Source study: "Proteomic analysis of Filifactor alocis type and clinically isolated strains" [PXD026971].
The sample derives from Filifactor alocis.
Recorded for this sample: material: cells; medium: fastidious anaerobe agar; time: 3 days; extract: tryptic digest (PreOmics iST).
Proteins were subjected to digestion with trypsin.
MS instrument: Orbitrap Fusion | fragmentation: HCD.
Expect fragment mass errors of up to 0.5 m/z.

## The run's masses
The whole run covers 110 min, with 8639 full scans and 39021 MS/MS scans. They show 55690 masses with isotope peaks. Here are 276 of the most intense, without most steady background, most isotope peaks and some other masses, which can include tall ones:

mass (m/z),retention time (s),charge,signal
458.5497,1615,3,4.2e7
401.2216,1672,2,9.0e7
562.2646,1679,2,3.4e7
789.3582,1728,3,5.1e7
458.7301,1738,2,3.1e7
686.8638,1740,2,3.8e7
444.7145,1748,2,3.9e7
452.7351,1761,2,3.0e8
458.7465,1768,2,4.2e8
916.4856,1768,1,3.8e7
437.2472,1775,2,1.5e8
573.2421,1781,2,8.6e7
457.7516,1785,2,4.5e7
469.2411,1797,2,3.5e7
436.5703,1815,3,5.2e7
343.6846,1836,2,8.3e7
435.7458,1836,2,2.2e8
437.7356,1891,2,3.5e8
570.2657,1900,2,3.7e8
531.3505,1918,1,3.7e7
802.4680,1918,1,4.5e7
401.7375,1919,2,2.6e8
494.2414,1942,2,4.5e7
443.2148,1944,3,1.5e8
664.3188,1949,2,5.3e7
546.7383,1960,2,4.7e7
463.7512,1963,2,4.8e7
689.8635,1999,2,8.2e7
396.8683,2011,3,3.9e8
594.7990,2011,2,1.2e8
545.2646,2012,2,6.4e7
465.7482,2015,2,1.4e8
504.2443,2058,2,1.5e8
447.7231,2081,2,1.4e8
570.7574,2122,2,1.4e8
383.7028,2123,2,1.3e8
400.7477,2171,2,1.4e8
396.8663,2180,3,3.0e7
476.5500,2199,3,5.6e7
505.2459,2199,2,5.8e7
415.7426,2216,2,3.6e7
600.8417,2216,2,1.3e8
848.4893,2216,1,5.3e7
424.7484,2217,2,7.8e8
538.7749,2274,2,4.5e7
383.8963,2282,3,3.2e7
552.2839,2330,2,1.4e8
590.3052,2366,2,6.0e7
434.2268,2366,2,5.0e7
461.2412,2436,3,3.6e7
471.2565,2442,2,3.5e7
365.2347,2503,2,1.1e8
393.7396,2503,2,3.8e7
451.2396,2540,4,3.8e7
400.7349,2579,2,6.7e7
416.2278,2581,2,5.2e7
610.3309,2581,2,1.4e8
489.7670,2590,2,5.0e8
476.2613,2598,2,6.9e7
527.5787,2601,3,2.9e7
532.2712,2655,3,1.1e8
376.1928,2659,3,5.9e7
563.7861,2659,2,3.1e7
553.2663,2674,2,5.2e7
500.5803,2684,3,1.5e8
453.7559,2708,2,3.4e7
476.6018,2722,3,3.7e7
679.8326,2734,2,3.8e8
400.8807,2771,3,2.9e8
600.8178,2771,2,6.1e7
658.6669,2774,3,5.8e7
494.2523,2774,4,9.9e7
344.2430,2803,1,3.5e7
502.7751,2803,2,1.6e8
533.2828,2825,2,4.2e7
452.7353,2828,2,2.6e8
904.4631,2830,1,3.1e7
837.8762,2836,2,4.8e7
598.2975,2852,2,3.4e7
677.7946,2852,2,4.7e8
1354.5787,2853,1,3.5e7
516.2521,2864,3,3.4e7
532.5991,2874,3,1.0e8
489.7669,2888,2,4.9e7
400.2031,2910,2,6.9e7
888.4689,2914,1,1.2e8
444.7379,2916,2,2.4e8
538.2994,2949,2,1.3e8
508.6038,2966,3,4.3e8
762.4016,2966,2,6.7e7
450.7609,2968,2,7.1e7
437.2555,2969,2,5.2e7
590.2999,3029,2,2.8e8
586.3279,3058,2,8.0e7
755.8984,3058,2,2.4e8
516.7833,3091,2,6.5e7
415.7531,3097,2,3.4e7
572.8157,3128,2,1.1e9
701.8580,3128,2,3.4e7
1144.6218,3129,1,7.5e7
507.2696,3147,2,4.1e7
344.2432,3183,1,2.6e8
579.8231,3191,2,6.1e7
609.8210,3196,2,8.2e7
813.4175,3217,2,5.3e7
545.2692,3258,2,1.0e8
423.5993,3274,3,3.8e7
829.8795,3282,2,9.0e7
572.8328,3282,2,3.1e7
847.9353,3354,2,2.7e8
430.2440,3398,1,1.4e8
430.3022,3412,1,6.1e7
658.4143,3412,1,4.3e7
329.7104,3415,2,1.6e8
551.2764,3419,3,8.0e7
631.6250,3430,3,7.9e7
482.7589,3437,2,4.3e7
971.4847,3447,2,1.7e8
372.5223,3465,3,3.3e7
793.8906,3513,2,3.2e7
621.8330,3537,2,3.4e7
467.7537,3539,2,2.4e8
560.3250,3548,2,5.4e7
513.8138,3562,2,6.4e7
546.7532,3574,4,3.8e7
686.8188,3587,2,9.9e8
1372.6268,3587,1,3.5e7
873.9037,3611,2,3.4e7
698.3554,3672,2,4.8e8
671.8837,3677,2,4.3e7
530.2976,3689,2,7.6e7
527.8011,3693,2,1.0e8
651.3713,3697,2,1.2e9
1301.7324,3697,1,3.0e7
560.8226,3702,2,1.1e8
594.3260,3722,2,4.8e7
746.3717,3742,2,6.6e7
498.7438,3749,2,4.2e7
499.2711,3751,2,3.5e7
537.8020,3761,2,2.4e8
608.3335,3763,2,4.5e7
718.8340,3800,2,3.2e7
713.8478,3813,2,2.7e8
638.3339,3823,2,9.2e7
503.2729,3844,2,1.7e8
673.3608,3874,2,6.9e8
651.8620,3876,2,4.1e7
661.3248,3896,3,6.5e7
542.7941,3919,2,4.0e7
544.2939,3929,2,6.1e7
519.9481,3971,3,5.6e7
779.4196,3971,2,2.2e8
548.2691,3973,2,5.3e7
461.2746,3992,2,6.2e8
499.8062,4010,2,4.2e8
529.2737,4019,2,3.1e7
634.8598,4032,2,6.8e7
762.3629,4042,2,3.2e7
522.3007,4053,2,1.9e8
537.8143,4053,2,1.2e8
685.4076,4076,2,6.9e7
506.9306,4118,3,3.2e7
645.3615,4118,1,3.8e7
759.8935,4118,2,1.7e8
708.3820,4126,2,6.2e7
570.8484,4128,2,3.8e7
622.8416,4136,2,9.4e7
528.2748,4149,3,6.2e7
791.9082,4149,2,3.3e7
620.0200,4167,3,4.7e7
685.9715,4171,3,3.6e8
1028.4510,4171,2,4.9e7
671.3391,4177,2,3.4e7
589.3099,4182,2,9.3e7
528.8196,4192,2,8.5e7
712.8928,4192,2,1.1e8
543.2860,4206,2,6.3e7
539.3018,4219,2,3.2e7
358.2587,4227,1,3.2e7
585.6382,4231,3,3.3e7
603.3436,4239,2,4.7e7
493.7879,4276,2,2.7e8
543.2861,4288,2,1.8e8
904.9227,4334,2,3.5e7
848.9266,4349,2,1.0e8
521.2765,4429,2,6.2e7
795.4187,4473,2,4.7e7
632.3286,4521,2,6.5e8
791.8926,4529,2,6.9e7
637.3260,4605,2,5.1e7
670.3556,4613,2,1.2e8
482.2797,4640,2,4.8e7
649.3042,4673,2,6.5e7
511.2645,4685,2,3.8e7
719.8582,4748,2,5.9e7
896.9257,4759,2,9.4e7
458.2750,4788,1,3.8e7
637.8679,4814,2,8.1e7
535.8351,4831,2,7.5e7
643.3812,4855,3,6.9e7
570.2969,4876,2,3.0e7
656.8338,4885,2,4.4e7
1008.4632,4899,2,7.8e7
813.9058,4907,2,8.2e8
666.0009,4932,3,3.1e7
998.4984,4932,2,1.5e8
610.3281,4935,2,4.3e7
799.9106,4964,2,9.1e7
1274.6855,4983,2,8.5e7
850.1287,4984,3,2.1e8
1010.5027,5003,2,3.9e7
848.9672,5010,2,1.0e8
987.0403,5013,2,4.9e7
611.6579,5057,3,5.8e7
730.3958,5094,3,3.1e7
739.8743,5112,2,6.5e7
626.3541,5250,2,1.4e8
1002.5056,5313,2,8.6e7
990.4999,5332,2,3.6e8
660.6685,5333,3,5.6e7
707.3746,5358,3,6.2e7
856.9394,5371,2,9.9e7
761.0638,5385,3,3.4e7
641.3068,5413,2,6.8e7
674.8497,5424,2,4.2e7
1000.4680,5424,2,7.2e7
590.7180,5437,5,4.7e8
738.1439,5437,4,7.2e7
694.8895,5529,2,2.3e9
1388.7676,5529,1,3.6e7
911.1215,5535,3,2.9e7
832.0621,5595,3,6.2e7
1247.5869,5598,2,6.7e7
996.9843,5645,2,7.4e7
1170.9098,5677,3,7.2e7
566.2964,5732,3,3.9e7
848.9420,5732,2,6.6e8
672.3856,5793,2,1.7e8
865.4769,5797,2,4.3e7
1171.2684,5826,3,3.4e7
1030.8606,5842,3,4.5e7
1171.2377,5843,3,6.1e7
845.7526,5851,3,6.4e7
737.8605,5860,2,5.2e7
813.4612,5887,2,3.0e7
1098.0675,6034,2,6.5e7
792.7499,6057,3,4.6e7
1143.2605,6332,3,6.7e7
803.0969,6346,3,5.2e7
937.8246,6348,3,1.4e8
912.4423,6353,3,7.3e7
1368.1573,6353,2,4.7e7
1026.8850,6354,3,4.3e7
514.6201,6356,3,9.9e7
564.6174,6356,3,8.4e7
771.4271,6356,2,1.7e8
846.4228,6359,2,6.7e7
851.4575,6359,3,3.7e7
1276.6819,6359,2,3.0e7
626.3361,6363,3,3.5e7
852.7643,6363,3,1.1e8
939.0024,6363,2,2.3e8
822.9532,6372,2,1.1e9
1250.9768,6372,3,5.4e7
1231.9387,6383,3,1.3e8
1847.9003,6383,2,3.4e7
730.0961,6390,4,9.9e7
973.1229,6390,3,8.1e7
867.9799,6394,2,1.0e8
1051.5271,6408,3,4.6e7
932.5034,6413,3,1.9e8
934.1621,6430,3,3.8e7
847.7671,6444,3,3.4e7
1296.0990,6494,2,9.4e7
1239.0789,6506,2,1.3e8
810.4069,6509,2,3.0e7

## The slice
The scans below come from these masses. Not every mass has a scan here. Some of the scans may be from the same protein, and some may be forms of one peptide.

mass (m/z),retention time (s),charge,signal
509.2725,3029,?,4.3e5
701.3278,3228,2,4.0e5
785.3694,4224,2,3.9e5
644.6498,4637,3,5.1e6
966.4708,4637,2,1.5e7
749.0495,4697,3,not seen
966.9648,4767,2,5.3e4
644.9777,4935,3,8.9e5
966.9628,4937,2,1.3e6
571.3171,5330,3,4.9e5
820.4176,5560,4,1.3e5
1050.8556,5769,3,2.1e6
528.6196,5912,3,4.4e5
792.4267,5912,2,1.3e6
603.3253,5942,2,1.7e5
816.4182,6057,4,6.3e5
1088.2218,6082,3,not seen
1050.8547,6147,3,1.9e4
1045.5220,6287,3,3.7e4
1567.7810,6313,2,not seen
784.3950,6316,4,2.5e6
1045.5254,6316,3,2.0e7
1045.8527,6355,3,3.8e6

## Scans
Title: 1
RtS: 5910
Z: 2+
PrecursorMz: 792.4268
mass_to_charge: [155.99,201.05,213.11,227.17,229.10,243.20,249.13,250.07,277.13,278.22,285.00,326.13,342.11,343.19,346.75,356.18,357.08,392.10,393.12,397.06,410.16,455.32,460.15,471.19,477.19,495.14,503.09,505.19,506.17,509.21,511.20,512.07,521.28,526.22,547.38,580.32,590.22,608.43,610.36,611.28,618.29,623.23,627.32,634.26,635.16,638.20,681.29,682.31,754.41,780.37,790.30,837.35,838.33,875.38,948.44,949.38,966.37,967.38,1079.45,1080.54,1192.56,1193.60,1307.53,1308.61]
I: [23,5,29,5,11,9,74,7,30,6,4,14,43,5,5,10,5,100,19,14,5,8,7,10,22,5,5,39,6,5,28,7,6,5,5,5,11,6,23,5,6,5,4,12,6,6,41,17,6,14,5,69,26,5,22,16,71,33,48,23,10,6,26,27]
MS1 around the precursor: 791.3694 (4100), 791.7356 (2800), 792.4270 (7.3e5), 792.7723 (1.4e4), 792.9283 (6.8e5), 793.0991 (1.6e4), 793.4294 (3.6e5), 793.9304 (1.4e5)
Shortlist:
1. YIDLLEGVAVNALGH | 0.99
Source protein: Acetylornithine aminotransferase (argD, D6GTY0)
Interpreted peaks:
155.99: y(1)
213.11: y(2)
326.13: y(3)
397.06: y(4)
511.20: y(5)
610.36: y(6)
681.29: y(7)
780.37: y(8)
837.35: y(9)
966.37: y(10)
1079.45: y(11)
1192.56: y(12)
1307.53: y(13)
277.13: b(2)
392.10: b(3)
505.19: b(4)
618.29: b(5)
948.44: y(10)-H2O
249.13: a(2)
477.19: a(4)
590.22: a(5)
875.38: a(8)
393.12: b(3) isotope
506.17: b(4) isotope
512.07: y(5) isotope
611.28: y(6) isotope
682.31: y(7) isotope
838.33: y(9) isotope
967.38: y(10) isotope
1080.54: y(11) isotope
1193.60: y(12) isotope

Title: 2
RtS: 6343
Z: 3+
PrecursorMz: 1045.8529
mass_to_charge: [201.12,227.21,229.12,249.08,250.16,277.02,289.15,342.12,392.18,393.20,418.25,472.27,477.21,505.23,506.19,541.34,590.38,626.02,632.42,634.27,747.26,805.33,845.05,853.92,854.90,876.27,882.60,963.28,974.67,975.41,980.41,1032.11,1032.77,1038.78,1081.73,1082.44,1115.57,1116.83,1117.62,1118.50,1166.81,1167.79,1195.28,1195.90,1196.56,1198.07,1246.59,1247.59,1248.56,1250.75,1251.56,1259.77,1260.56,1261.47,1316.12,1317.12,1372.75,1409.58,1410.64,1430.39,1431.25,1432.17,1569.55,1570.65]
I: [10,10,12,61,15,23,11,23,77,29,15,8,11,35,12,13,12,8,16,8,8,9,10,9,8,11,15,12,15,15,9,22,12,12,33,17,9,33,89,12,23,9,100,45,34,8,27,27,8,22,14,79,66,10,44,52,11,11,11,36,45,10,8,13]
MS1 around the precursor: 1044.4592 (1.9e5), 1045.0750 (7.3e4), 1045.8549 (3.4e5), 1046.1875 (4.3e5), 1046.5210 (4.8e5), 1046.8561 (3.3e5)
Compared with scan 1, this peptide measures about 1551.70 Da heavier. The peaks in common include that scan's b(2), b(3) and b(4).
Shortlist:
1. YIDLLEGVAVN[Deamidated]ALGHC[Carbamidomethyl]YPSVMEATIEAAK | 0.65
Source protein: Acetylornithine aminotransferase (argD, D6GTY0), if the peptide is right
Interpreted peaks:
289.15: y(3)
418.25: y(4)
632.42: y(6)
963.28: y(9)
1246.59: y(12)
1409.58: y(13)
1569.55: y(14)
853.92: y(15)++
882.60: y(16)++
1032.11: y(19)++
1081.73: y(20)++
1116.83: y(21)++
1166.81: y(22)++
1195.28: y(23)++
1316.12: y(25)++
1430.39: y(27)++
277.02: b(2)
392.18: b(3)
505.23: b(4)
747.26: b(6)
201.12: y(2)-NH3
845.05: y(15)-H2O++
1250.75: y(24)-H2O++
249.08: a(2)
477.21: a(4)
590.38: a(5)
974.67: y(18)++ or b(9)
1259.77: y(24)++ or b(12)
1372.75: b(13) or y(26)++
393.20: b(3) isotope
506.19: b(4) isotope
1410.64: y(13) isotope

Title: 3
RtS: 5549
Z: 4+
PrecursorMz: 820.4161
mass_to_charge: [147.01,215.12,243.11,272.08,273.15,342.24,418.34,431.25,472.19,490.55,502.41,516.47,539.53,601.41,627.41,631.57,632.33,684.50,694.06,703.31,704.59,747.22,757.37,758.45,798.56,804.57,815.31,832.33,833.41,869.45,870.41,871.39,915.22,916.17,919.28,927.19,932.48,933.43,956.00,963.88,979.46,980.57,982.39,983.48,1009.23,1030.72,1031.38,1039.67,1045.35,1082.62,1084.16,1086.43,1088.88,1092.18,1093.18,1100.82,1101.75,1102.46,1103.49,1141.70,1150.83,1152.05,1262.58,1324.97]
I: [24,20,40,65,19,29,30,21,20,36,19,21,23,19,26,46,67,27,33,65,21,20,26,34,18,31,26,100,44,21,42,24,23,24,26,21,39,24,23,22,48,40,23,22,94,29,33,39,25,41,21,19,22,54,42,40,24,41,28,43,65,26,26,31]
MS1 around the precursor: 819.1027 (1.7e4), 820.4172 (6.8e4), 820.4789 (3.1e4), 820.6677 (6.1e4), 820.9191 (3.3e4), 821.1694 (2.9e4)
Shortlist:
1. KYIDLLEGVAVNALGHC[Carbamidomethyl]YPSVM[Oxidation]EATIEAAK | 0.99
Source protein: Acetylornithine aminotransferase (argD, D6GTY0)
Interpreted peaks:
147.01: y(1)
418.34: y(4)
632.33: y(6)
703.31: y(7)
832.33: y(8)
979.46: y(9)
1262.58: y(12)
982.39: y(18)++
1039.67: y(19)++
1088.88: y(20)++
932.48: b(8)
1031.38: b(9)
516.47: b(9)++
1102.46: b(10)
601.41: b(11)++
694.06: b(13)++
1009.23: b(18)++
1100.82: b(20)++
1150.83: b(21)++
815.31: y(8)-NH3
1092.18: b(20)-H2O++
1141.70: b(21)-H2O++
631.57: y(17)+++ or y(12)++
833.41: y(8) isotope
933.43: b(8) isotope
1103.49: b(10) isotope

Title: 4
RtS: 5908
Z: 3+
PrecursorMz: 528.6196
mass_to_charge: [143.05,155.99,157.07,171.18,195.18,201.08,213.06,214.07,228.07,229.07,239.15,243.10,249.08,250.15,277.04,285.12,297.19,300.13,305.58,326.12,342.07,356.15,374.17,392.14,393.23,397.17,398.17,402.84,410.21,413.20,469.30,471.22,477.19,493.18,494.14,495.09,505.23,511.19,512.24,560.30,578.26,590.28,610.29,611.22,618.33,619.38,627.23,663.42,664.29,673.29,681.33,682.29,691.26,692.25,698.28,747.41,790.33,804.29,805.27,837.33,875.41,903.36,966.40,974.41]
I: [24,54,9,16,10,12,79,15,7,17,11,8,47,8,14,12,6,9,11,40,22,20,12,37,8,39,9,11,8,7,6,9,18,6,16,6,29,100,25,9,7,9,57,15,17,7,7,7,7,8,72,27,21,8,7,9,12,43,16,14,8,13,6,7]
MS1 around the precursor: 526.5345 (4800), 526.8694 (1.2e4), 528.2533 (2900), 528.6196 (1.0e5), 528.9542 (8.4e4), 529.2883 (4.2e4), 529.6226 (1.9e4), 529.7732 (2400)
The same neutral mass as scan 1, at another charge and at about the same time. Recurring here: that scan's y(2), y(3), y(4), y(5), y(6), y(7), y(9) and y(10).
Shortlist:
1. YIDLLEGVAVNALGH | 0.99
Source protein: Acetylornithine aminotransferase (argD, D6GTY0)
Interpreted peaks:
155.99: y(1)
213.06: y(2)
326.12: y(3)
397.17: y(4)
511.19: y(5)
610.29: y(6)
681.33: y(7)
837.33: y(9)
966.40: y(10)
277.04: b(2)
392.14: b(3)
505.23: b(4)
618.33: b(5)
747.41: b(6)
804.29: b(7)
402.84: b(7)++
903.36: b(8)
974.41: b(9)
493.18: y(5)-H2O
249.08: a(2)
477.19: a(4)
590.28: a(5)
374.17: b(3)-H2O or b(6)++
393.23: b(3) isotope
398.17: y(4) isotope
512.24: y(5) isotope
611.22: y(6) isotope
619.38: b(5) isotope
682.29: y(7) isotope
805.27: b(7) isotope

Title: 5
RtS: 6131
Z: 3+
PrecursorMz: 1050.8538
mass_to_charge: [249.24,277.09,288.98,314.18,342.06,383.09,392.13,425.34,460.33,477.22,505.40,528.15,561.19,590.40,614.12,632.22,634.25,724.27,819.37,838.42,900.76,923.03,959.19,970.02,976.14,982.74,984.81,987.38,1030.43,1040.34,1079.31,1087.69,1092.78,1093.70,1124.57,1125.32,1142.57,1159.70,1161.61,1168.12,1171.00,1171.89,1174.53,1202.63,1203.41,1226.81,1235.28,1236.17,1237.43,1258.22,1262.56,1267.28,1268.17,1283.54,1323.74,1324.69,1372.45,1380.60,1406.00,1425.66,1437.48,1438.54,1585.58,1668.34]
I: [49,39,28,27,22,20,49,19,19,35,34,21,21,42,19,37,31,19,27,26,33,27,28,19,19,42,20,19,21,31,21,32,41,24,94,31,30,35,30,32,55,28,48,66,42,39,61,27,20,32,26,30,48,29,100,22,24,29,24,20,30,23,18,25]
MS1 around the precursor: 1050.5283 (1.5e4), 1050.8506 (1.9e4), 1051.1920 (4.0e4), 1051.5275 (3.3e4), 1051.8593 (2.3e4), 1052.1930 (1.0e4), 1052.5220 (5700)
Against scan 3, this peptide measures about 128.10 Da lighter. The peaks in common include scan 3's y(6), y(12) and y(18)++.
Shortlist:
1. YIDLLEGVAVNALGHC[Carbamidomethyl]YPSVM[Oxidation]EATIEAAK | 0.99
Source protein: Acetylornithine aminotransferase (argD, D6GTY0)
Interpreted peaks:
288.98: y(3)
632.22: y(6)
1262.56: y(12)
1425.66: y(13)
1585.58: y(14)
982.74: y(18)++
1124.57: y(21)++
1174.53: y(22)++
1202.63: y(23)++
1267.28: y(24)++
1323.74: y(25)++
1380.60: y(26)++
1437.48: y(27)++
959.19: y(27)+++
277.09: b(2)
392.13: b(3)
505.40: b(4)
1030.43: y(19)-H2O++
249.24: a(2)

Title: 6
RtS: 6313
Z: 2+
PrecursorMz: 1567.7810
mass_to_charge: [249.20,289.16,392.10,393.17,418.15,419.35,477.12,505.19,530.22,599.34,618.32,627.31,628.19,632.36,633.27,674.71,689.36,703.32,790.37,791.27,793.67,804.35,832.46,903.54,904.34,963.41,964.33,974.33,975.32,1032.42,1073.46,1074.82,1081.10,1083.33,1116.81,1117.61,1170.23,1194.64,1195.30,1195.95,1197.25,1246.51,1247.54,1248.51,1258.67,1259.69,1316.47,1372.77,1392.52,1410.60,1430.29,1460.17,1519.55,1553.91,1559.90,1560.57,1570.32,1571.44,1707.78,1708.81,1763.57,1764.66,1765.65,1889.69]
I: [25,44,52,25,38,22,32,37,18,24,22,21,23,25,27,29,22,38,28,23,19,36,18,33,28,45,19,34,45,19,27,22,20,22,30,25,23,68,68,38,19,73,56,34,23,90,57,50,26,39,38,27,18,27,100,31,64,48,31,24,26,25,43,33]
Against scan 5, this peptide measures about 15.99 Da lighter. The peaks in common include scan 5's b(3), b(4), y(3) and y(6). Shifted by that mass, divided by the ion's charge: scan 5's y(12) to 1246.51, y(21)++ to 1116.81, y(23)++ to 1194.64.
Shortlist:
1. YIDLLEGVAVNALGHC[Carbamidomethyl]YPSVMEATIEAAK | 0.99
Source protein: Acetylornithine aminotransferase (argD, D6GTY0)
Interpreted peaks:
289.16: y(3)
418.15: y(4)
632.36: y(6)
703.32: y(7)
832.46: y(8)
963.41: y(9)
1246.51: y(12)
1081.10: y(20)++
1116.81: y(21)++
1194.64: y(23)++
392.10: b(3)
505.19: b(4)
618.32: b(5)
804.35: b(7)
903.54: b(8)
1073.46: b(10)
1258.67: b(12)
1392.52: y(13)-NH3
1707.78: b(16)-H2O
249.20: a(2)
974.33: b(9) or y(18)++
964.33: y(9) isotope
1247.54: y(12) isotope

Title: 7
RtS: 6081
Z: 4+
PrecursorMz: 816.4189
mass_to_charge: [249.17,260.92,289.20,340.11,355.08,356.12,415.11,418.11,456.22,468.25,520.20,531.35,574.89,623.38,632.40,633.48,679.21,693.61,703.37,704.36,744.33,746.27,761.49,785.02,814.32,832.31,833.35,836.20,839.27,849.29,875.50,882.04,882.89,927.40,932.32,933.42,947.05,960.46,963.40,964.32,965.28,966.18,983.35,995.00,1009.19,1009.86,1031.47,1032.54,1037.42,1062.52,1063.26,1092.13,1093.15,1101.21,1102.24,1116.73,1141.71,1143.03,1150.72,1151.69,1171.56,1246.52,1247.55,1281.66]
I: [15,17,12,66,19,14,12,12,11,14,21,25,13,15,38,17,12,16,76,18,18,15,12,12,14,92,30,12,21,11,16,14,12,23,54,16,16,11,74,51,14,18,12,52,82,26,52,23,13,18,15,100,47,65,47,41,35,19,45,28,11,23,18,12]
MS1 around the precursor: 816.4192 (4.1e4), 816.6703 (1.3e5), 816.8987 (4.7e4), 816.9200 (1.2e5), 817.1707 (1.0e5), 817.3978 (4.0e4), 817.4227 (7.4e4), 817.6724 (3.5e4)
Compared with scan 3, this peptide measures about 15.99 Da lighter. The peaks in common include that scan's b(8), b(18)++, b(20)++, b(21)++, y(4), y(6), y(7) and y(8). Shifted by that mass: that scan's y(9) to 963.40, y(12) to 1246.52.
Shortlist:
1. KYIDLLEGVAVNALGHC[Carbamidomethyl]YPSVMEATIEAAK | 0.99
Source protein: Acetylornithine aminotransferase (argD, D6GTY0)
Interpreted peaks:
289.20: y(3)
418.11: y(4)
531.35: y(5)
632.40: y(6)
703.37: y(7)
832.31: y(8)
963.40: y(9)
1062.52: y(10)
1246.52: y(12)
1116.73: y(21)++
520.20: b(4)
746.27: b(6)
875.50: b(7)
932.32: b(8)
927.40: b(17)++
1009.19: b(18)++
1101.21: b(20)++
1150.72: b(21)++
814.32: y(8)-H2O
1092.13: b(20)-H2O++
1141.71: b(21)-H2O++
1031.47: b(9) or y(19)++
633.48: y(6) isotope
704.36: y(7) isotope
833.35: y(8) isotope
933.42: b(8) isotope
964.32: y(9) isotope
1247.55: y(12) isotope

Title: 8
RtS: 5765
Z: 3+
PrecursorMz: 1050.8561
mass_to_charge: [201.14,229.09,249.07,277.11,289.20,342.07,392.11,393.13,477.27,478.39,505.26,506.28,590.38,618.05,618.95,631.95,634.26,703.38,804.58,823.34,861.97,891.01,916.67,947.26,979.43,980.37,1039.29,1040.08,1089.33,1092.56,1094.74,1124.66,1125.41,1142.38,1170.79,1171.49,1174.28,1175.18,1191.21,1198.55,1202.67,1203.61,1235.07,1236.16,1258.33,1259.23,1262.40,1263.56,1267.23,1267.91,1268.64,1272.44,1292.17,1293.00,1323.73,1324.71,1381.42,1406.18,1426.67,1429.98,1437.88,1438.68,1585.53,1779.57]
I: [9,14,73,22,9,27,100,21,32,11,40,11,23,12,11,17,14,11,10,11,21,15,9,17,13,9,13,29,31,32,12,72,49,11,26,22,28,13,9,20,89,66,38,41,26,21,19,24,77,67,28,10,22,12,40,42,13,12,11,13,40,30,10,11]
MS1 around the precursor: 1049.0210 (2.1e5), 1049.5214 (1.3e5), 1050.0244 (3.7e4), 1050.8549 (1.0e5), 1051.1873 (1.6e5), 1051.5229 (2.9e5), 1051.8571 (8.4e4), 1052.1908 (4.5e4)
Same precursor as scan 5, but 6 min earlier. Recurring here: that scan's y(12), y(14), y(21)++, y(22)++, y(23)++, y(24)++, y(25)++ and y(27)++.
Shortlist:
1. YIDLLEGVAVNALGHC[Carbamidomethyl]YPSVM[Oxidation]EATIEAAK | 0.99
Source protein: Acetylornithine aminotransferase (argD, D6GTY0)
Interpreted peaks:
289.20: y(3)
703.38: y(7)
979.43: y(9)
1262.40: y(12)
1585.53: y(14)
861.97: y(15)++
1779.57: y(16)
947.26: y(17)++
1039.29: y(19)++
1089.33: y(20)++
1124.66: y(21)++
1174.28: y(22)++
1202.67: y(23)++
1267.23: y(24)++
1323.73: y(25)++
1437.88: y(27)++
277.11: b(2)
392.11: b(3)
505.26: b(4)
618.05: b(5)
804.58: b(7)
201.14: y(2)-NH3
249.07: a(2)
590.38: a(5)
631.95: y(12)++ or y(17)+++
393.13: b(3) isotope
506.28: b(4) isotope
980.37: y(9) isotope

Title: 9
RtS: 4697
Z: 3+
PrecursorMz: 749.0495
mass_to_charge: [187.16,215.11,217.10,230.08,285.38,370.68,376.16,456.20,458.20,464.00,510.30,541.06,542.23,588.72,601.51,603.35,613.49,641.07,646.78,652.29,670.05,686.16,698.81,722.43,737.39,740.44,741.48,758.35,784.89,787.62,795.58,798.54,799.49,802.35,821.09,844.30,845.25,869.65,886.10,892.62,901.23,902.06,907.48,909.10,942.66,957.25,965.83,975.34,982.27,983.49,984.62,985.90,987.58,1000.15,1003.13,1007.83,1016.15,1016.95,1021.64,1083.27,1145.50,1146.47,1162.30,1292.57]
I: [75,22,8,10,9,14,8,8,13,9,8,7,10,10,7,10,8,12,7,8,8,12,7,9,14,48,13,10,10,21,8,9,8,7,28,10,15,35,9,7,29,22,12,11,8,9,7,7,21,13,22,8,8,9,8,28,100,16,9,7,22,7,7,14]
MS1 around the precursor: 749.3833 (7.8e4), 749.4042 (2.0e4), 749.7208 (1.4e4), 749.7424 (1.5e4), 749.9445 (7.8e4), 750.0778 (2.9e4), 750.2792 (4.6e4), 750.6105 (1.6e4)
Shortlist:
1. TLTQC[Carbamidomethyl]AN[Deamidated]YFYIEPGVRLAK | 0.50
2. TLTQ[Deamidated]C[Carbamidomethyl]ANYFYIEPGVRLAK | 0.40
Source protein: Acetylornithine aminotransferase (argD, D6GTY0)
Interpreted peaks for the leading candidate:
740.44: y(7)
370.68: y(7)++
869.65: y(8)
1145.50: y(10)
1292.57: y(11)
646.78: y(11)++
901.23: y(15)++
601.51: y(15)+++
965.83: y(16)++
1016.15: y(17)++
215.11: b(2)
722.43: y(7)-H2O
1083.27: b(9)-NH3
187.16: a(2)
741.48: y(7) isotope
1146.47: y(10) isotope

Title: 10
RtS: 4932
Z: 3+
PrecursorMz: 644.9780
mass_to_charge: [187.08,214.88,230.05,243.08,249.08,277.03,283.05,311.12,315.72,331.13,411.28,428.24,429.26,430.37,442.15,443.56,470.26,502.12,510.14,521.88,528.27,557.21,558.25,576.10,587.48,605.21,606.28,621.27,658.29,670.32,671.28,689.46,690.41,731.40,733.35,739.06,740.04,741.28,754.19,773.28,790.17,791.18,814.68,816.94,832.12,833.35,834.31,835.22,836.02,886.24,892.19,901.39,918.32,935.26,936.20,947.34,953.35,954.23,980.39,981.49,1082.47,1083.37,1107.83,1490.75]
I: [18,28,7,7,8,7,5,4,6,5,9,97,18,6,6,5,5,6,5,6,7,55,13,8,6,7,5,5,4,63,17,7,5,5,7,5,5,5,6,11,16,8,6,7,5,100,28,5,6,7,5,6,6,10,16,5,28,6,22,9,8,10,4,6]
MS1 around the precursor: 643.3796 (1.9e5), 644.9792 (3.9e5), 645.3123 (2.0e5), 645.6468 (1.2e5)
Shortlist:
1. TLTQ[Deamidated]C[Carbamidomethyl]ANYFYIEPGVR | 0.80
2. TLTQC[Carbamidomethyl]AN[Deamidated]YFYIEPGVR | 0.10
Source protein: Acetylornithine aminotransferase (argD, D6GTY0)
Interpreted peaks for the leading candidate:
331.13: y(3)
428.24: y(4)
557.21: y(5)
670.32: y(6)
833.35: y(7)
980.39: y(8)
605.21: b(5)
790.17: b(7)
953.35: b(8)
658.29: b(6)-H2O
773.28: b(7)-NH3
935.26: b(8)-H2O
1082.47: b(9)-H2O
1083.37: b(9)-NH3
187.08: a(2)
214.88: y(4)++ or b(2)
429.26: y(4) isotope
558.25: y(5) isotope
671.28: y(6) isotope
791.18: b(7) isotope
834.31: y(7) isotope
954.23: b(8) isotope
981.49: y(8) isotope

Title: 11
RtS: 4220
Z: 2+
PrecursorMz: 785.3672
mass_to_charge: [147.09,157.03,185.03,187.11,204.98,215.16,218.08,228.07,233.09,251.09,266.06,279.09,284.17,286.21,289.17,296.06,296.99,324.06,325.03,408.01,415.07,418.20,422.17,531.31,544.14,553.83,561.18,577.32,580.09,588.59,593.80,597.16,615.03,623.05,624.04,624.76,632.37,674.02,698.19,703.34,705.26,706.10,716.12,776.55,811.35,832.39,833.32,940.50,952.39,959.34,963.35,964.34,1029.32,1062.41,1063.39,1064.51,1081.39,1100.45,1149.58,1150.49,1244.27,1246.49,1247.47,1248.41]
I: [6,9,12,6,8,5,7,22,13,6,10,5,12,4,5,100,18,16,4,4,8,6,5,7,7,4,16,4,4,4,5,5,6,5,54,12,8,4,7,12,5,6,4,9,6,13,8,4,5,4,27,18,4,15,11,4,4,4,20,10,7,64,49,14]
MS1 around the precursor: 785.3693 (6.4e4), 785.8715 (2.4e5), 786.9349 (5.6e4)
Against scan 6, this peptide measures about 1564.83 Da lighter. Recurring here: scan 6's y(3), y(4), y(6), y(7), y(8), y(9) and y(12).
Shortlist:
1. C[Carbamidomethyl]YPSVMEATIEAAK | 0.99
Source protein: Acetylornithine aminotransferase (argD, D6GTY0)
Interpreted peaks:
147.09: y(1)
218.08: y(2)
289.17: y(3)
418.20: y(4)
531.31: y(5)
632.37: y(6)
703.34: y(7)
832.39: y(8)
963.35: y(9)
1062.41: y(10)
1149.58: y(11)
1246.49: y(12)
624.04: y(12)++
705.26: y(13)++
324.06: b(2)
296.06: a(2)
776.55: parent-H2O++
833.32: y(8) isotope
964.34: y(9) isotope
1063.39: y(10) isotope
1150.49: y(11) isotope
1247.47: y(12) isotope

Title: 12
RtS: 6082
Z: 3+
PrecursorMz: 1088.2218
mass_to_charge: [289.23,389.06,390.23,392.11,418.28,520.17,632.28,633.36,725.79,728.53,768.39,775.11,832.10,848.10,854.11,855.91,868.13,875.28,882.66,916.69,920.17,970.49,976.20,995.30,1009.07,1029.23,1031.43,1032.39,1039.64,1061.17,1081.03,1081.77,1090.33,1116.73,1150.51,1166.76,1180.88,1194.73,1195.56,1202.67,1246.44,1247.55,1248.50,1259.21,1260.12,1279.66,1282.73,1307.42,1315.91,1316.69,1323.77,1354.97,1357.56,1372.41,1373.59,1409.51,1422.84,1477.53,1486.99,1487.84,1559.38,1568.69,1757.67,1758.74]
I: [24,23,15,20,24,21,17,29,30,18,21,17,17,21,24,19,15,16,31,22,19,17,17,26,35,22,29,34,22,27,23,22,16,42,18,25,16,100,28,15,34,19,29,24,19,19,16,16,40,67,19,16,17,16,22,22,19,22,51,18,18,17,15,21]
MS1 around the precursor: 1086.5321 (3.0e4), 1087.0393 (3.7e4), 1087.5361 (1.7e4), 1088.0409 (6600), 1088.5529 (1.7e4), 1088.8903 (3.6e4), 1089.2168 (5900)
The same neutral mass as scan 7, at another charge and at about the same time. The peaks in common include scan 7's b(4), b(18)++, b(21)++, y(3), y(4), y(6), y(12) and y(21)++.
Shortlist:
1. KYIDLLEGVAVNALGHC[Carbamidomethyl]YPSVMEATIEAAK | 0.99
Source protein: Acetylornithine aminotransferase (argD, D6GTY0)
Interpreted peaks:
289.23: y(3)
418.28: y(4)
632.28: y(6)
1246.44: y(12)
1409.51: y(13)
854.11: y(15)++
882.66: y(16)++
1081.03: y(20)++
1116.73: y(21)++
1194.73: y(23)++
1259.21: y(24)++
1372.41: y(26)++
520.17: b(4)
633.36: b(5)
1009.07: b(18)++
1150.51: b(21)++
1031.43: y(19)++ or b(9)
1039.64: b(29)+++ or y(29)-H2O+++
1315.91: y(25)++ or b(12)
1247.55: y(12) isotope

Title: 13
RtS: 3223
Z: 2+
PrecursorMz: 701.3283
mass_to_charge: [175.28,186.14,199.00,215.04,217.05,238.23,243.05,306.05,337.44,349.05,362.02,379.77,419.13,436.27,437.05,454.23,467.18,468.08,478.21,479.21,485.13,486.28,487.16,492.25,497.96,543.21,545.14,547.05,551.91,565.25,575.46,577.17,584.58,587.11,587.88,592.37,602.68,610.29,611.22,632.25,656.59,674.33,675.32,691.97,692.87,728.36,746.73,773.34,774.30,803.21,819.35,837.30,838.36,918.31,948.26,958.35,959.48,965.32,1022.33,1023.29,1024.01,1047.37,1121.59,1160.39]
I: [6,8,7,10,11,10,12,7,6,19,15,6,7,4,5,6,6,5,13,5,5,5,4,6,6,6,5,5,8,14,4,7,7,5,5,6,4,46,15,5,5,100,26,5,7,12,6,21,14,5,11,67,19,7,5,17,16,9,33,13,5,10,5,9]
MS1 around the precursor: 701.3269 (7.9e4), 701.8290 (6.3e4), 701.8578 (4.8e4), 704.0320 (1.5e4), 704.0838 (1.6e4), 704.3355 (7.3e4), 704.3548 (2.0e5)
Shortlist:
1. DTYGQYPVGM[Oxidation]VR | 0.99
Source protein: Acetylornithine aminotransferase (argD, D6GTY0)
Interpreted peaks:
175.28: y(1)
478.21: y(4)
577.17: y(5)
674.33: y(6)
837.30: y(7)
965.32: y(8)
1022.33: y(9)
217.05: b(2)
437.05: b(4)
565.25: b(5)
728.36: b(6)
819.35: y(7)-H2O
199.00: b(2)-H2O
362.02: b(3)-H2O
419.13: b(4)-H2O
547.05: b(5)-H2O
479.21: y(4) isotope
675.32: y(6) isotope
838.36: y(7) isotope
1023.29: y(9) isotope

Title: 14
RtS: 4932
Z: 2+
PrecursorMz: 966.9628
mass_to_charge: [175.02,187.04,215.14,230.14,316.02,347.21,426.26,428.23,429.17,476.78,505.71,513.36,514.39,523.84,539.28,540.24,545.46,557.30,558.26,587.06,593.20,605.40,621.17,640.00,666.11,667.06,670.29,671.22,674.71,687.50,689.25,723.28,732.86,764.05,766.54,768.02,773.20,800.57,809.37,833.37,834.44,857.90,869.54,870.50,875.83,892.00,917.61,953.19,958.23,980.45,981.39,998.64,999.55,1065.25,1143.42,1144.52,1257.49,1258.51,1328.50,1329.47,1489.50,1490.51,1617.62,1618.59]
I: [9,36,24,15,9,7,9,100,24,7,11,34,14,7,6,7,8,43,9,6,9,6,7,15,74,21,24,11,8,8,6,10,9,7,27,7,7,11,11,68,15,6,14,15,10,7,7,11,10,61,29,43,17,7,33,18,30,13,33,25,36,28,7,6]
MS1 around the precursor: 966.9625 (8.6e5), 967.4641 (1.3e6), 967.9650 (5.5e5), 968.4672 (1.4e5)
Shortlist:
1. TLTQC[Carbamidomethyl]AN[Deamidated]YFYIEPGVR | 0.95
Source protein: Acetylornithine aminotransferase (argD, D6GTY0)
Interpreted peaks:
175.02: y(1)
428.23: y(4)
557.30: y(5)
670.29: y(6)
833.37: y(7)
980.45: y(8)
1143.42: y(9)
1489.50: y(12)
1617.62: y(13)
809.37: y(13)++
215.14: b(2)
316.02: b(3)
953.19: b(8)
539.28: y(5)-H2O
540.24: y(5)-NH3
800.57: y(13)-H2O++
426.26: b(4)-H2O
587.06: b(5)-NH3
773.20: b(7)-NH3
187.04: a(2)
958.23: parent-H2O++
429.17: y(4) isotope
558.26: y(5) isotope
671.22: y(6) isotope
834.44: y(7) isotope
981.39: y(8) isotope
1144.52: y(9) isotope
1490.51: y(12) isotope
1618.59: y(13) isotope

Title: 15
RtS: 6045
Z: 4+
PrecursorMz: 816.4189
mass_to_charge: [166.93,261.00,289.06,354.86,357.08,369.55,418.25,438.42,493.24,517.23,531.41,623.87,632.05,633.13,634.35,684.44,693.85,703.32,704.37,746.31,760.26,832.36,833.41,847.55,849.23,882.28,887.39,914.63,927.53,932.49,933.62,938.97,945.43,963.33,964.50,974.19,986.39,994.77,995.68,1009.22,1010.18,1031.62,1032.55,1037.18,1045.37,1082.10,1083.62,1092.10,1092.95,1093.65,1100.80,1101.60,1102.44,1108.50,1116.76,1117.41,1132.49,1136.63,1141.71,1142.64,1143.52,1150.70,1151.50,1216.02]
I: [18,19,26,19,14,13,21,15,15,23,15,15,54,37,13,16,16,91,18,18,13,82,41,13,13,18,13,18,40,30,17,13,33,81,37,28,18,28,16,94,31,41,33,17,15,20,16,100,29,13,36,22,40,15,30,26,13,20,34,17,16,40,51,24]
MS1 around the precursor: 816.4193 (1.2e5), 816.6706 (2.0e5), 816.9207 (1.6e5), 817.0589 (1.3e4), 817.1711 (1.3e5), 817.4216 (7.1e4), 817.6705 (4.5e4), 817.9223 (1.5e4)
The same precursor as scan 7. Shared peaks include scan 7's y(3), y(4), y(5), y(6), y(7), y(8), y(9) and y(21)++.
Shortlist:
1. KYIDLLEGVAVNALGHC[Carbamidomethyl]YPSVMEATIEAAK | 0.99
Source protein: Acetylornithine aminotransferase (argD, D6GTY0)
Interpreted peaks:
289.06: y(3)
418.25: y(4)
531.41: y(5)
632.05: y(6)
703.32: y(7)
832.36: y(8)
963.33: y(9)
623.87: y(12)++
882.28: y(16)++
938.97: y(17)++
1116.76: y(21)++
746.31: b(6)
438.42: b(7)++
932.49: b(8)
1102.44: b(10)
693.85: b(13)++
847.55: b(16)++
927.53: b(17)++
1009.22: b(18)++
1100.80: b(20)++
1150.70: b(21)++
1216.02: b(22)++
1132.49: y(11)-NH3
1092.10: b(20)-H2O++
1141.71: b(21)-H2O++
1031.62: y(19)++ or b(9)
1045.37: y(10)-NH3 or y(29)+++
704.37: y(7) isotope
833.41: y(8) isotope
933.62: b(8) isotope
964.50: y(9) isotope

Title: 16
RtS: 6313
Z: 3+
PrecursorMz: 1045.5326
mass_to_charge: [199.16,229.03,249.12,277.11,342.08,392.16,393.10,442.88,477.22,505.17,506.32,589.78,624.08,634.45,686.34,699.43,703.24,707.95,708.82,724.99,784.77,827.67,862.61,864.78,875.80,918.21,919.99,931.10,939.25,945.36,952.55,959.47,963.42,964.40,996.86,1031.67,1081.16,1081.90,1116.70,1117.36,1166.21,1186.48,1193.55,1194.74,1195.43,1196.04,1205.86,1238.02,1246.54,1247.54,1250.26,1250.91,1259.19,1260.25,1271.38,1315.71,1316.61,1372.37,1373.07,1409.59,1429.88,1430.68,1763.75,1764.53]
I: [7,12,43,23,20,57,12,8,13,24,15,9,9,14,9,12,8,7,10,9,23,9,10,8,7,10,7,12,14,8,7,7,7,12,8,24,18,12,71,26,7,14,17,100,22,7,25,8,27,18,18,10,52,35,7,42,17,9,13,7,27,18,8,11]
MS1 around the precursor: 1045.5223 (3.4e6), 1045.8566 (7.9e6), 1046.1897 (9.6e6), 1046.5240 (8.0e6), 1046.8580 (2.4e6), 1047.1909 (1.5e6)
The same neutral mass as scan 6, in a different charge state and at about the same time. The peaks in common include that scan's b(3), b(4), y(7), y(9), y(12), y(20)++, y(21)++ and y(23)++.
Shortlist:
1. YIDLLEGVAVNALGHC[Carbamidomethyl]YPSVMEATIEAAK | 0.90
Source protein: Acetylornithine aminotransferase (argD, D6GTY0)
Interpreted peaks:
703.24: y(7)
963.42: y(9)
1246.54: y(12)
624.08: y(12)++
1409.59: y(13)
1763.75: y(16)
939.25: y(17)++
1031.67: y(19)++
1081.16: y(20)++
1116.70: y(21)++
1166.21: y(22)++
1194.74: y(23)++
1259.19: y(24)++
1315.71: y(25)++
1372.37: y(26)++
1429.88: y(27)++
277.11: b(2)
392.16: b(3)
505.17: b(4)
1250.26: y(24)-H2O++
249.12: a(2)
477.22: a(4)
686.34: y(7)-NH3 or b(13)++
393.10: b(3) isotope
1247.54: y(12) isotope

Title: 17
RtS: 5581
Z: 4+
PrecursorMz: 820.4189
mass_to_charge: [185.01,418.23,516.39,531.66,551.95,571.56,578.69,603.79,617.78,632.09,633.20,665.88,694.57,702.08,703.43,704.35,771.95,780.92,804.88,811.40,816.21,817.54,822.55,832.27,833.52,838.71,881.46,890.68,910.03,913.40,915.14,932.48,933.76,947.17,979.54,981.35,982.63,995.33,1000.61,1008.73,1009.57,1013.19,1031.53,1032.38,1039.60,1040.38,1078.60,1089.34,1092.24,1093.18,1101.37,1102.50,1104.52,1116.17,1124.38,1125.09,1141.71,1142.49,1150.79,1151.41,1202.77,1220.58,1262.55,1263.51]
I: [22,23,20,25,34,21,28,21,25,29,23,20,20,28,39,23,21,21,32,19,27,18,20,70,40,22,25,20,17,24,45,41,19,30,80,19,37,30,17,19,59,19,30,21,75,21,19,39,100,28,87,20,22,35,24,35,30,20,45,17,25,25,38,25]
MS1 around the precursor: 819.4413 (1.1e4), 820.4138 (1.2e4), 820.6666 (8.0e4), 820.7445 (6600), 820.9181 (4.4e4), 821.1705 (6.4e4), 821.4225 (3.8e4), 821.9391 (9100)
Same precursor as scan 3. Recurring here: scan 3's y(4), y(7), y(8), y(9), y(12), y(18)++, y(19)++ and y(20)++.
Shortlist:
1. KYIDLLEGVAVNALGHC[Carbamidomethyl]YPSVM[Oxidation]EATIEAAK | 0.99
Source protein: Acetylornithine aminotransferase (argD, D6GTY0)
Interpreted peaks:
418.23: y(4)
703.43: y(7)
832.27: y(8)
979.54: y(9)
1078.60: y(10)
1262.55: y(12)
890.68: y(16)++
947.17: y(17)++
982.63: y(18)++
1039.60: y(19)++
1089.34: y(20)++
1124.38: y(21)++
1202.77: y(23)++
932.48: b(8)
1031.53: b(9)
516.39: b(9)++
551.95: b(10)++
1101.37: b(20)++
1150.79: b(21)++
881.46: y(16)-H2O++
1092.24: b(20)-H2O++
1141.71: b(21)-H2O++
816.21: parent-H2O++++
704.35: y(7) isotope
1032.38: b(9) isotope
1263.51: y(12) isotope

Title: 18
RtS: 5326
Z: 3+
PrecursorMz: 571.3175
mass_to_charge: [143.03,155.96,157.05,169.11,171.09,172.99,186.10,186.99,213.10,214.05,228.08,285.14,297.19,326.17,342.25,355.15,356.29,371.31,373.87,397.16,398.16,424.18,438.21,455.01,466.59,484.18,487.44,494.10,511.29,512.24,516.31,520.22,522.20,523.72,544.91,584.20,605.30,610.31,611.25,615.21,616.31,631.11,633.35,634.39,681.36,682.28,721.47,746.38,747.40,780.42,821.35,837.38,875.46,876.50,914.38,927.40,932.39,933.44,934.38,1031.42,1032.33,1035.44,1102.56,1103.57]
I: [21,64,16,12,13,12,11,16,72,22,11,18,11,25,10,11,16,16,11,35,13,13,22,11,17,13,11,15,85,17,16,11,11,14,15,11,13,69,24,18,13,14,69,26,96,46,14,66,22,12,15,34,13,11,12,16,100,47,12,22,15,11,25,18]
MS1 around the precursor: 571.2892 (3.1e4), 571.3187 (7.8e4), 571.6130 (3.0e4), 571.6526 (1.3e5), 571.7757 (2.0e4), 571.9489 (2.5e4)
Against scan 1, this peptide measures about 128.09 Da heavier. Shared peaks include that scan's y(2), y(3), y(4), y(5), y(6), y(7), y(8) and y(9). Moved by the same mass: that scan's b(3) to 520.22 (b(4) here), b(4) to 633.35 (b(5) here), b(5) to 746.38 (b(6) here).
Shortlist:
1. KYIDLLEGVAVNALGH | 0.99
Source protein: Acetylornithine aminotransferase (argD, D6GTY0)
Interpreted peaks:
155.96: y(1)
213.10: y(2)
326.17: y(3)
397.16: y(4)
511.29: y(5)
610.31: y(6)
681.36: y(7)
780.42: y(8)
837.38: y(9)
484.18: y(10)++
520.22: b(4)
633.35: b(5)
746.38: b(6)
373.87: b(6)++
875.46: b(7)
438.21: b(7)++
932.39: b(8)
1031.42: b(9)
516.31: b(9)++
1102.56: b(10)
605.30: a(5)
398.16: y(4) isotope
512.24: y(5) isotope
611.25: y(6) isotope
634.39: b(5) isotope
682.28: y(7) isotope
747.40: b(6) isotope
933.44: b(8) isotope
1032.33: b(9) isotope
1103.57: b(10) isotope

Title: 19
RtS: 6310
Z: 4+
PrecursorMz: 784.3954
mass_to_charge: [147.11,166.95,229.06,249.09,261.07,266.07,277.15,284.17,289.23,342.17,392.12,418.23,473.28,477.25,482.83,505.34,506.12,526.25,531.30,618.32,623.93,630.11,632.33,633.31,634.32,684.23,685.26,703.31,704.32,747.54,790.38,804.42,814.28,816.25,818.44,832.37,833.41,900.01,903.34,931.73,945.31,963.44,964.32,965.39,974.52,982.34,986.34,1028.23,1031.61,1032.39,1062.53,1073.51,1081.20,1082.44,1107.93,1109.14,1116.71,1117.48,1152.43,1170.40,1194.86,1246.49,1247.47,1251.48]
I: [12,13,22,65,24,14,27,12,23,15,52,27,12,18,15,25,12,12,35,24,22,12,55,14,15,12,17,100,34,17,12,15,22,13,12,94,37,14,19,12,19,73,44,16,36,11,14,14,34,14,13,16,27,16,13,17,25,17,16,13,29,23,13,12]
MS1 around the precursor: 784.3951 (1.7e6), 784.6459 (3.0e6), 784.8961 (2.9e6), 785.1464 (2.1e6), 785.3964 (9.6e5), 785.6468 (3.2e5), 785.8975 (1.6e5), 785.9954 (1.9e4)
Same neutral mass as scan 6, in a different charge state and at about the same time. Shared peaks include scan 6's y(6), y(7), y(8), y(9), y(12), y(20)++, y(21)++ and y(23)++.
Shortlist:
1. YIDLLEGVAVNALGHC[Carbamidomethyl]YPSVMEATIEAAK | 0.99
Source protein: Acetylornithine aminotransferase (argD, D6GTY0)
Interpreted peaks:
147.11: y(1)
289.23: y(3)
418.23: y(4)
531.30: y(5)
632.33: y(6)
703.31: y(7)
832.37: y(8)
963.44: y(9)
1062.53: y(10)
1246.49: y(12)
623.93: y(12)++
1031.61: y(19)++
1081.20: y(20)++
1116.71: y(21)++
1194.86: y(23)++
277.15: b(2)
392.12: b(3)
505.34: b(4)
618.32: b(5)
804.42: b(7)
903.34: b(8)
1073.51: b(10)
249.09: a(2)
477.25: a(4)
974.52: b(9) or y(18)++
633.31: y(6) isotope
704.32: y(7) isotope
833.41: y(8) isotope
964.32: y(9) isotope
1247.47: y(12) isotope

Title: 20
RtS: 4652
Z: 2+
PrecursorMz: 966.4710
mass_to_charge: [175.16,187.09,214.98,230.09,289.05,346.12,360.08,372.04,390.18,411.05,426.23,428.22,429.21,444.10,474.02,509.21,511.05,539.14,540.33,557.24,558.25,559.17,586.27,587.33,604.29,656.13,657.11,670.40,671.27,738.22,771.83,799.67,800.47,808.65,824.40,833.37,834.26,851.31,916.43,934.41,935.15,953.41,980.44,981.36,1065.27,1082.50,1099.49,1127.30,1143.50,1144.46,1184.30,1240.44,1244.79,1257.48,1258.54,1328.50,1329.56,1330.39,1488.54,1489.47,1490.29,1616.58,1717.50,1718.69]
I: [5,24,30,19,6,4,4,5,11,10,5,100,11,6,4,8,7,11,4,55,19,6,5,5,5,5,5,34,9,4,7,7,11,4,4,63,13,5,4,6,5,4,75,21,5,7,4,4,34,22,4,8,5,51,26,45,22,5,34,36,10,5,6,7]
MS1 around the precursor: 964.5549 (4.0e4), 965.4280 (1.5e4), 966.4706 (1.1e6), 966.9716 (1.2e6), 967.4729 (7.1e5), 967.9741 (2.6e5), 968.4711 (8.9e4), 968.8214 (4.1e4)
Relative to scan 14, this peptide measures about 0.98 Da lighter. Shared peaks include that scan's b(2), y(1), y(4), y(5), y(6), y(7), y(8) and y(9).
Shortlist:
1. TLTQC[Carbamidomethyl]ANYFYIEPGVR | 0.99
Source protein: Acetylornithine aminotransferase (argD, D6GTY0)
Interpreted peaks:
175.16: y(1)
428.22: y(4)
557.24: y(5)
670.40: y(6)
833.37: y(7)
980.44: y(8)
1143.50: y(9)
1257.48: y(10)
1328.50: y(11)
1488.54: y(12)
1616.58: y(13)
214.98: b(2)
444.10: b(4)
604.29: b(5)
1099.49: b(9)
539.14: y(5)-H2O
1240.44: y(10)-NH3
426.23: b(4)-H2O
586.27: b(5)-H2O
934.41: b(8)-H2O
1082.50: b(9)-NH3
187.09: a(2)
429.21: y(4) isotope
540.33: y(5)-H2O isotope
558.25: y(5) isotope
671.27: y(6) isotope
834.26: y(7) isotope
981.36: y(8) isotope
1144.46: y(9) isotope
1258.54: y(10) isotope
1329.56: y(11) isotope
1489.47: y(12) isotope

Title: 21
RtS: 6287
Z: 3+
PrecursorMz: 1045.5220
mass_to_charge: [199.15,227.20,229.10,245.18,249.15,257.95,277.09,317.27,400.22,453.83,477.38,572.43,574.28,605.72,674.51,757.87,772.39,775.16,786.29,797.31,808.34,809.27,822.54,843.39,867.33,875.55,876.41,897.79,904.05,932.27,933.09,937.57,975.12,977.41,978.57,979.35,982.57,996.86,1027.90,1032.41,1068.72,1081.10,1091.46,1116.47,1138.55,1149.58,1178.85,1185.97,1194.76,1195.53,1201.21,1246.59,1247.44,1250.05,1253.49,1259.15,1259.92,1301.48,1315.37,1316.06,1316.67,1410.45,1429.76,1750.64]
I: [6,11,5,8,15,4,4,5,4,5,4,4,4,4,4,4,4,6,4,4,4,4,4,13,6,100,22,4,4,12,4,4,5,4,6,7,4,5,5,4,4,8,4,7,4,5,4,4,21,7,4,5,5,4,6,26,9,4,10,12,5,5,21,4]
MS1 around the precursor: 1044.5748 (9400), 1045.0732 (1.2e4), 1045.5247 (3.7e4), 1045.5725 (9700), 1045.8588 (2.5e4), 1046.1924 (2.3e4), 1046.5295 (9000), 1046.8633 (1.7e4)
The same neutral mass as scan 6, in a different charge state and at about the same time. Recurring here: that scan's y(12), y(20)++, y(21)++ and y(23)++.
Shortlist:
1. YIDLLEGVAVNALGHC[Carbamidomethyl]YPSVMEATIEAAK | 0.90
Source protein: Acetylornithine aminotransferase (argD, D6GTY0)
Interpreted peaks:
1149.58: y(11)
1246.59: y(12)
1081.10: y(20)++
1116.47: y(21)++
1194.76: y(23)++
1259.15: y(24)++
1316.06: y(25)++
1429.76: y(27)++
277.09: b(2)
400.22: y(4)-H2O
249.15: a(2)
875.55: a(8)

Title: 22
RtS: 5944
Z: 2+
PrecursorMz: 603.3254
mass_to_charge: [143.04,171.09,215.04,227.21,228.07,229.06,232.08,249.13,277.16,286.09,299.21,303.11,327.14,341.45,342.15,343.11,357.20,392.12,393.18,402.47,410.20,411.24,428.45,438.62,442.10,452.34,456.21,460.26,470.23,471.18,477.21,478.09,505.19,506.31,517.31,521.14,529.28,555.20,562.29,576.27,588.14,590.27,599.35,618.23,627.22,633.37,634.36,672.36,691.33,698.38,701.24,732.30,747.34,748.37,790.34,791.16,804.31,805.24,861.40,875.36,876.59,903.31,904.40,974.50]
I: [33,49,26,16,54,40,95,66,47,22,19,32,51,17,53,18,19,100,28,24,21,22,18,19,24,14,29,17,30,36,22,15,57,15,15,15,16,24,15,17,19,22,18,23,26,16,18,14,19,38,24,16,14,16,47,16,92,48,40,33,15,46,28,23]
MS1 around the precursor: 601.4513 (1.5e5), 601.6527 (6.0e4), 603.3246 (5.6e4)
Relative to scan 4, the neutral mass is about 378.20 Da lighter. Shared peaks include that scan's b(2), b(3), b(4), b(5), b(6), b(7), b(8) and b(9). Moved by the same mass: that scan's y(6) to 232.08 (y(2) here), y(7) to 303.11 (y(3) here), y(10) to 588.14 (y(6) here).
Shortlist:
1. YIDLLEGVAVN | 0.99
Source protein: Acetylornithine aminotransferase (argD, D6GTY0)
Interpreted peaks:
232.08: y(2)
303.11: y(3)
588.14: y(6)
701.24: y(7)
277.16: b(2)
392.12: b(3)
505.19: b(4)
618.23: b(5)
747.34: b(6)
804.31: b(7)
903.31: b(8)
974.50: b(9)
215.04: y(2)-NH3
286.09: y(3)-NH3
249.13: a(2)
477.21: a(4)
590.27: a(5)
393.18: b(3) isotope
506.31: b(4) isotope
805.24: b(7) isotope
904.40: b(8) isotope

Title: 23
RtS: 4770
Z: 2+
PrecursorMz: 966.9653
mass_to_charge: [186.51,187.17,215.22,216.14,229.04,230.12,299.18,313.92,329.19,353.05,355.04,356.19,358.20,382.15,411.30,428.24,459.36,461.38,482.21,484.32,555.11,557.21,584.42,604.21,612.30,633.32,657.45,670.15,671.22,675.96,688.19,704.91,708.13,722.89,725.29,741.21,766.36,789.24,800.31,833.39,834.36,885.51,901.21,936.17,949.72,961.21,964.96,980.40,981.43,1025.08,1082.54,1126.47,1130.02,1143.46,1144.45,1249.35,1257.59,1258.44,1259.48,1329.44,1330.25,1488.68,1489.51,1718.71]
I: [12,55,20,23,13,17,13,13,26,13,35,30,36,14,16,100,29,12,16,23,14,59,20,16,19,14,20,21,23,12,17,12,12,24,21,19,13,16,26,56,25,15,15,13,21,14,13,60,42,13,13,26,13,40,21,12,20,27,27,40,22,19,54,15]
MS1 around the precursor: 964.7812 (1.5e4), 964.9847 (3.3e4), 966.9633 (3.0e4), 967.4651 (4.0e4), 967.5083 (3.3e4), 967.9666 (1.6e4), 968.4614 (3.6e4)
The same precursor as scan 14, but 3 min earlier. Shared peaks include scan 14's b(2), y(4), y(5), y(6), y(7), y(8), y(9) and y(12).
Shortlist:
1. TLTQC[Carbamidomethyl]AN[Deamidated]YFYIEPGVR | 0.85
Source protein: Acetylornithine aminotransferase (argD, D6GTY0)
Interpreted peaks:
428.24: y(4)
557.21: y(5)
670.15: y(6)
833.39: y(7)
980.40: y(8)
1143.46: y(9)
1258.44: y(10)
1329.44: y(11)
1489.51: y(12)
1718.71: y(14)
215.22: b(2)
604.21: b(5)
1126.47: y(9)-NH3
936.17: b(8)-NH3
187.17: a(2)
834.36: y(7) isotope
981.43: y(8) isotope
1144.45: y(9) isotope
1330.25: y(11) isotope

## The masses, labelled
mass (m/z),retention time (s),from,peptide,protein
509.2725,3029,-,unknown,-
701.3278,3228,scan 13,DTYGQYPVGM[Oxidation]VR,argD
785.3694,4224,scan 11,C[Carbamidomethyl]YPSVMEATIEAAK,argD
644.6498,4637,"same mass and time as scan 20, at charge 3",TLTQC[Carbamidomethyl]ANYFYIEPGVR,argD
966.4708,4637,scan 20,TLTQC[Carbamidomethyl]ANYFYIEPGVR,argD
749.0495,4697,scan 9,TLTQC[Carbamidomethyl]AN[Deamidated]YFYIEPGVRLAK (uncertain),argD
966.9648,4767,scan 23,TLTQC[Carbamidomethyl]AN[Deamidated]YFYIEPGVR,argD
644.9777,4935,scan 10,TLTQ[Deamidated]C[Carbamidomethyl]ANYFYIEPGVR (site uncertain),argD
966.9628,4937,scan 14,TLTQC[Carbamidomethyl]AN[Deamidated]YFYIEPGVR,argD
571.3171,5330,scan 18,KYIDLLEGVAVNALGH,argD
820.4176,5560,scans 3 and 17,KYIDLLEGVAVNALGHC[Carbamidomethyl]YPSVM[Oxidation]EATIEAAK,argD
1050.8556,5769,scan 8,YIDLLEGVAVNALGHC[Carbamidomethyl]YPSVM[Oxidation]EATIEAAK,argD
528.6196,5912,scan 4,YIDLLEGVAVNALGH,argD
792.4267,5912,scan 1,YIDLLEGVAVNALGH,argD
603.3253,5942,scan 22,YIDLLEGVAVN,argD
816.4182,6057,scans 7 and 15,KYIDLLEGVAVNALGHC[Carbamidomethyl]YPSVMEATIEAAK,argD
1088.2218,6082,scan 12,KYIDLLEGVAVNALGHC[Carbamidomethyl]YPSVMEATIEAAK,argD
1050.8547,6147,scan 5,YIDLLEGVAVNALGHC[Carbamidomethyl]YPSVM[Oxidation]EATIEAAK,argD
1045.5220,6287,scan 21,YIDLLEGVAVNALGHC[Carbamidomethyl]YPSVMEATIEAAK,argD
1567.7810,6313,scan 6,YIDLLEGVAVNALGHC[Carbamidomethyl]YPSVMEATIEAAK,argD
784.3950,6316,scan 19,YIDLLEGVAVNALGHC[Carbamidomethyl]YPSVMEATIEAAK,argD
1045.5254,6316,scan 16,YIDLLEGVAVNALGHC[Carbamidomethyl]YPSVMEATIEAAK,argD
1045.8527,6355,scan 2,YIDLLEGVAVN[Deamidated]ALGHC[Carbamidomethyl]YPSVMEATIEAAK (uncertain),"argD, if the peptide is right"

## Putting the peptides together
- Scans 1, 3, 4, 5, 6, 7, 8, 9, 10, 11, 12, 13, 14, 15, 16, 17, 18, 19, 20, 21, 22 and 23: 9 peptides of Acetylornithine aminotransferase (argD, D6GTY0). These scans cover residues 21-32 and 45-93 of its 404 residues. Scan 2 may belong here too.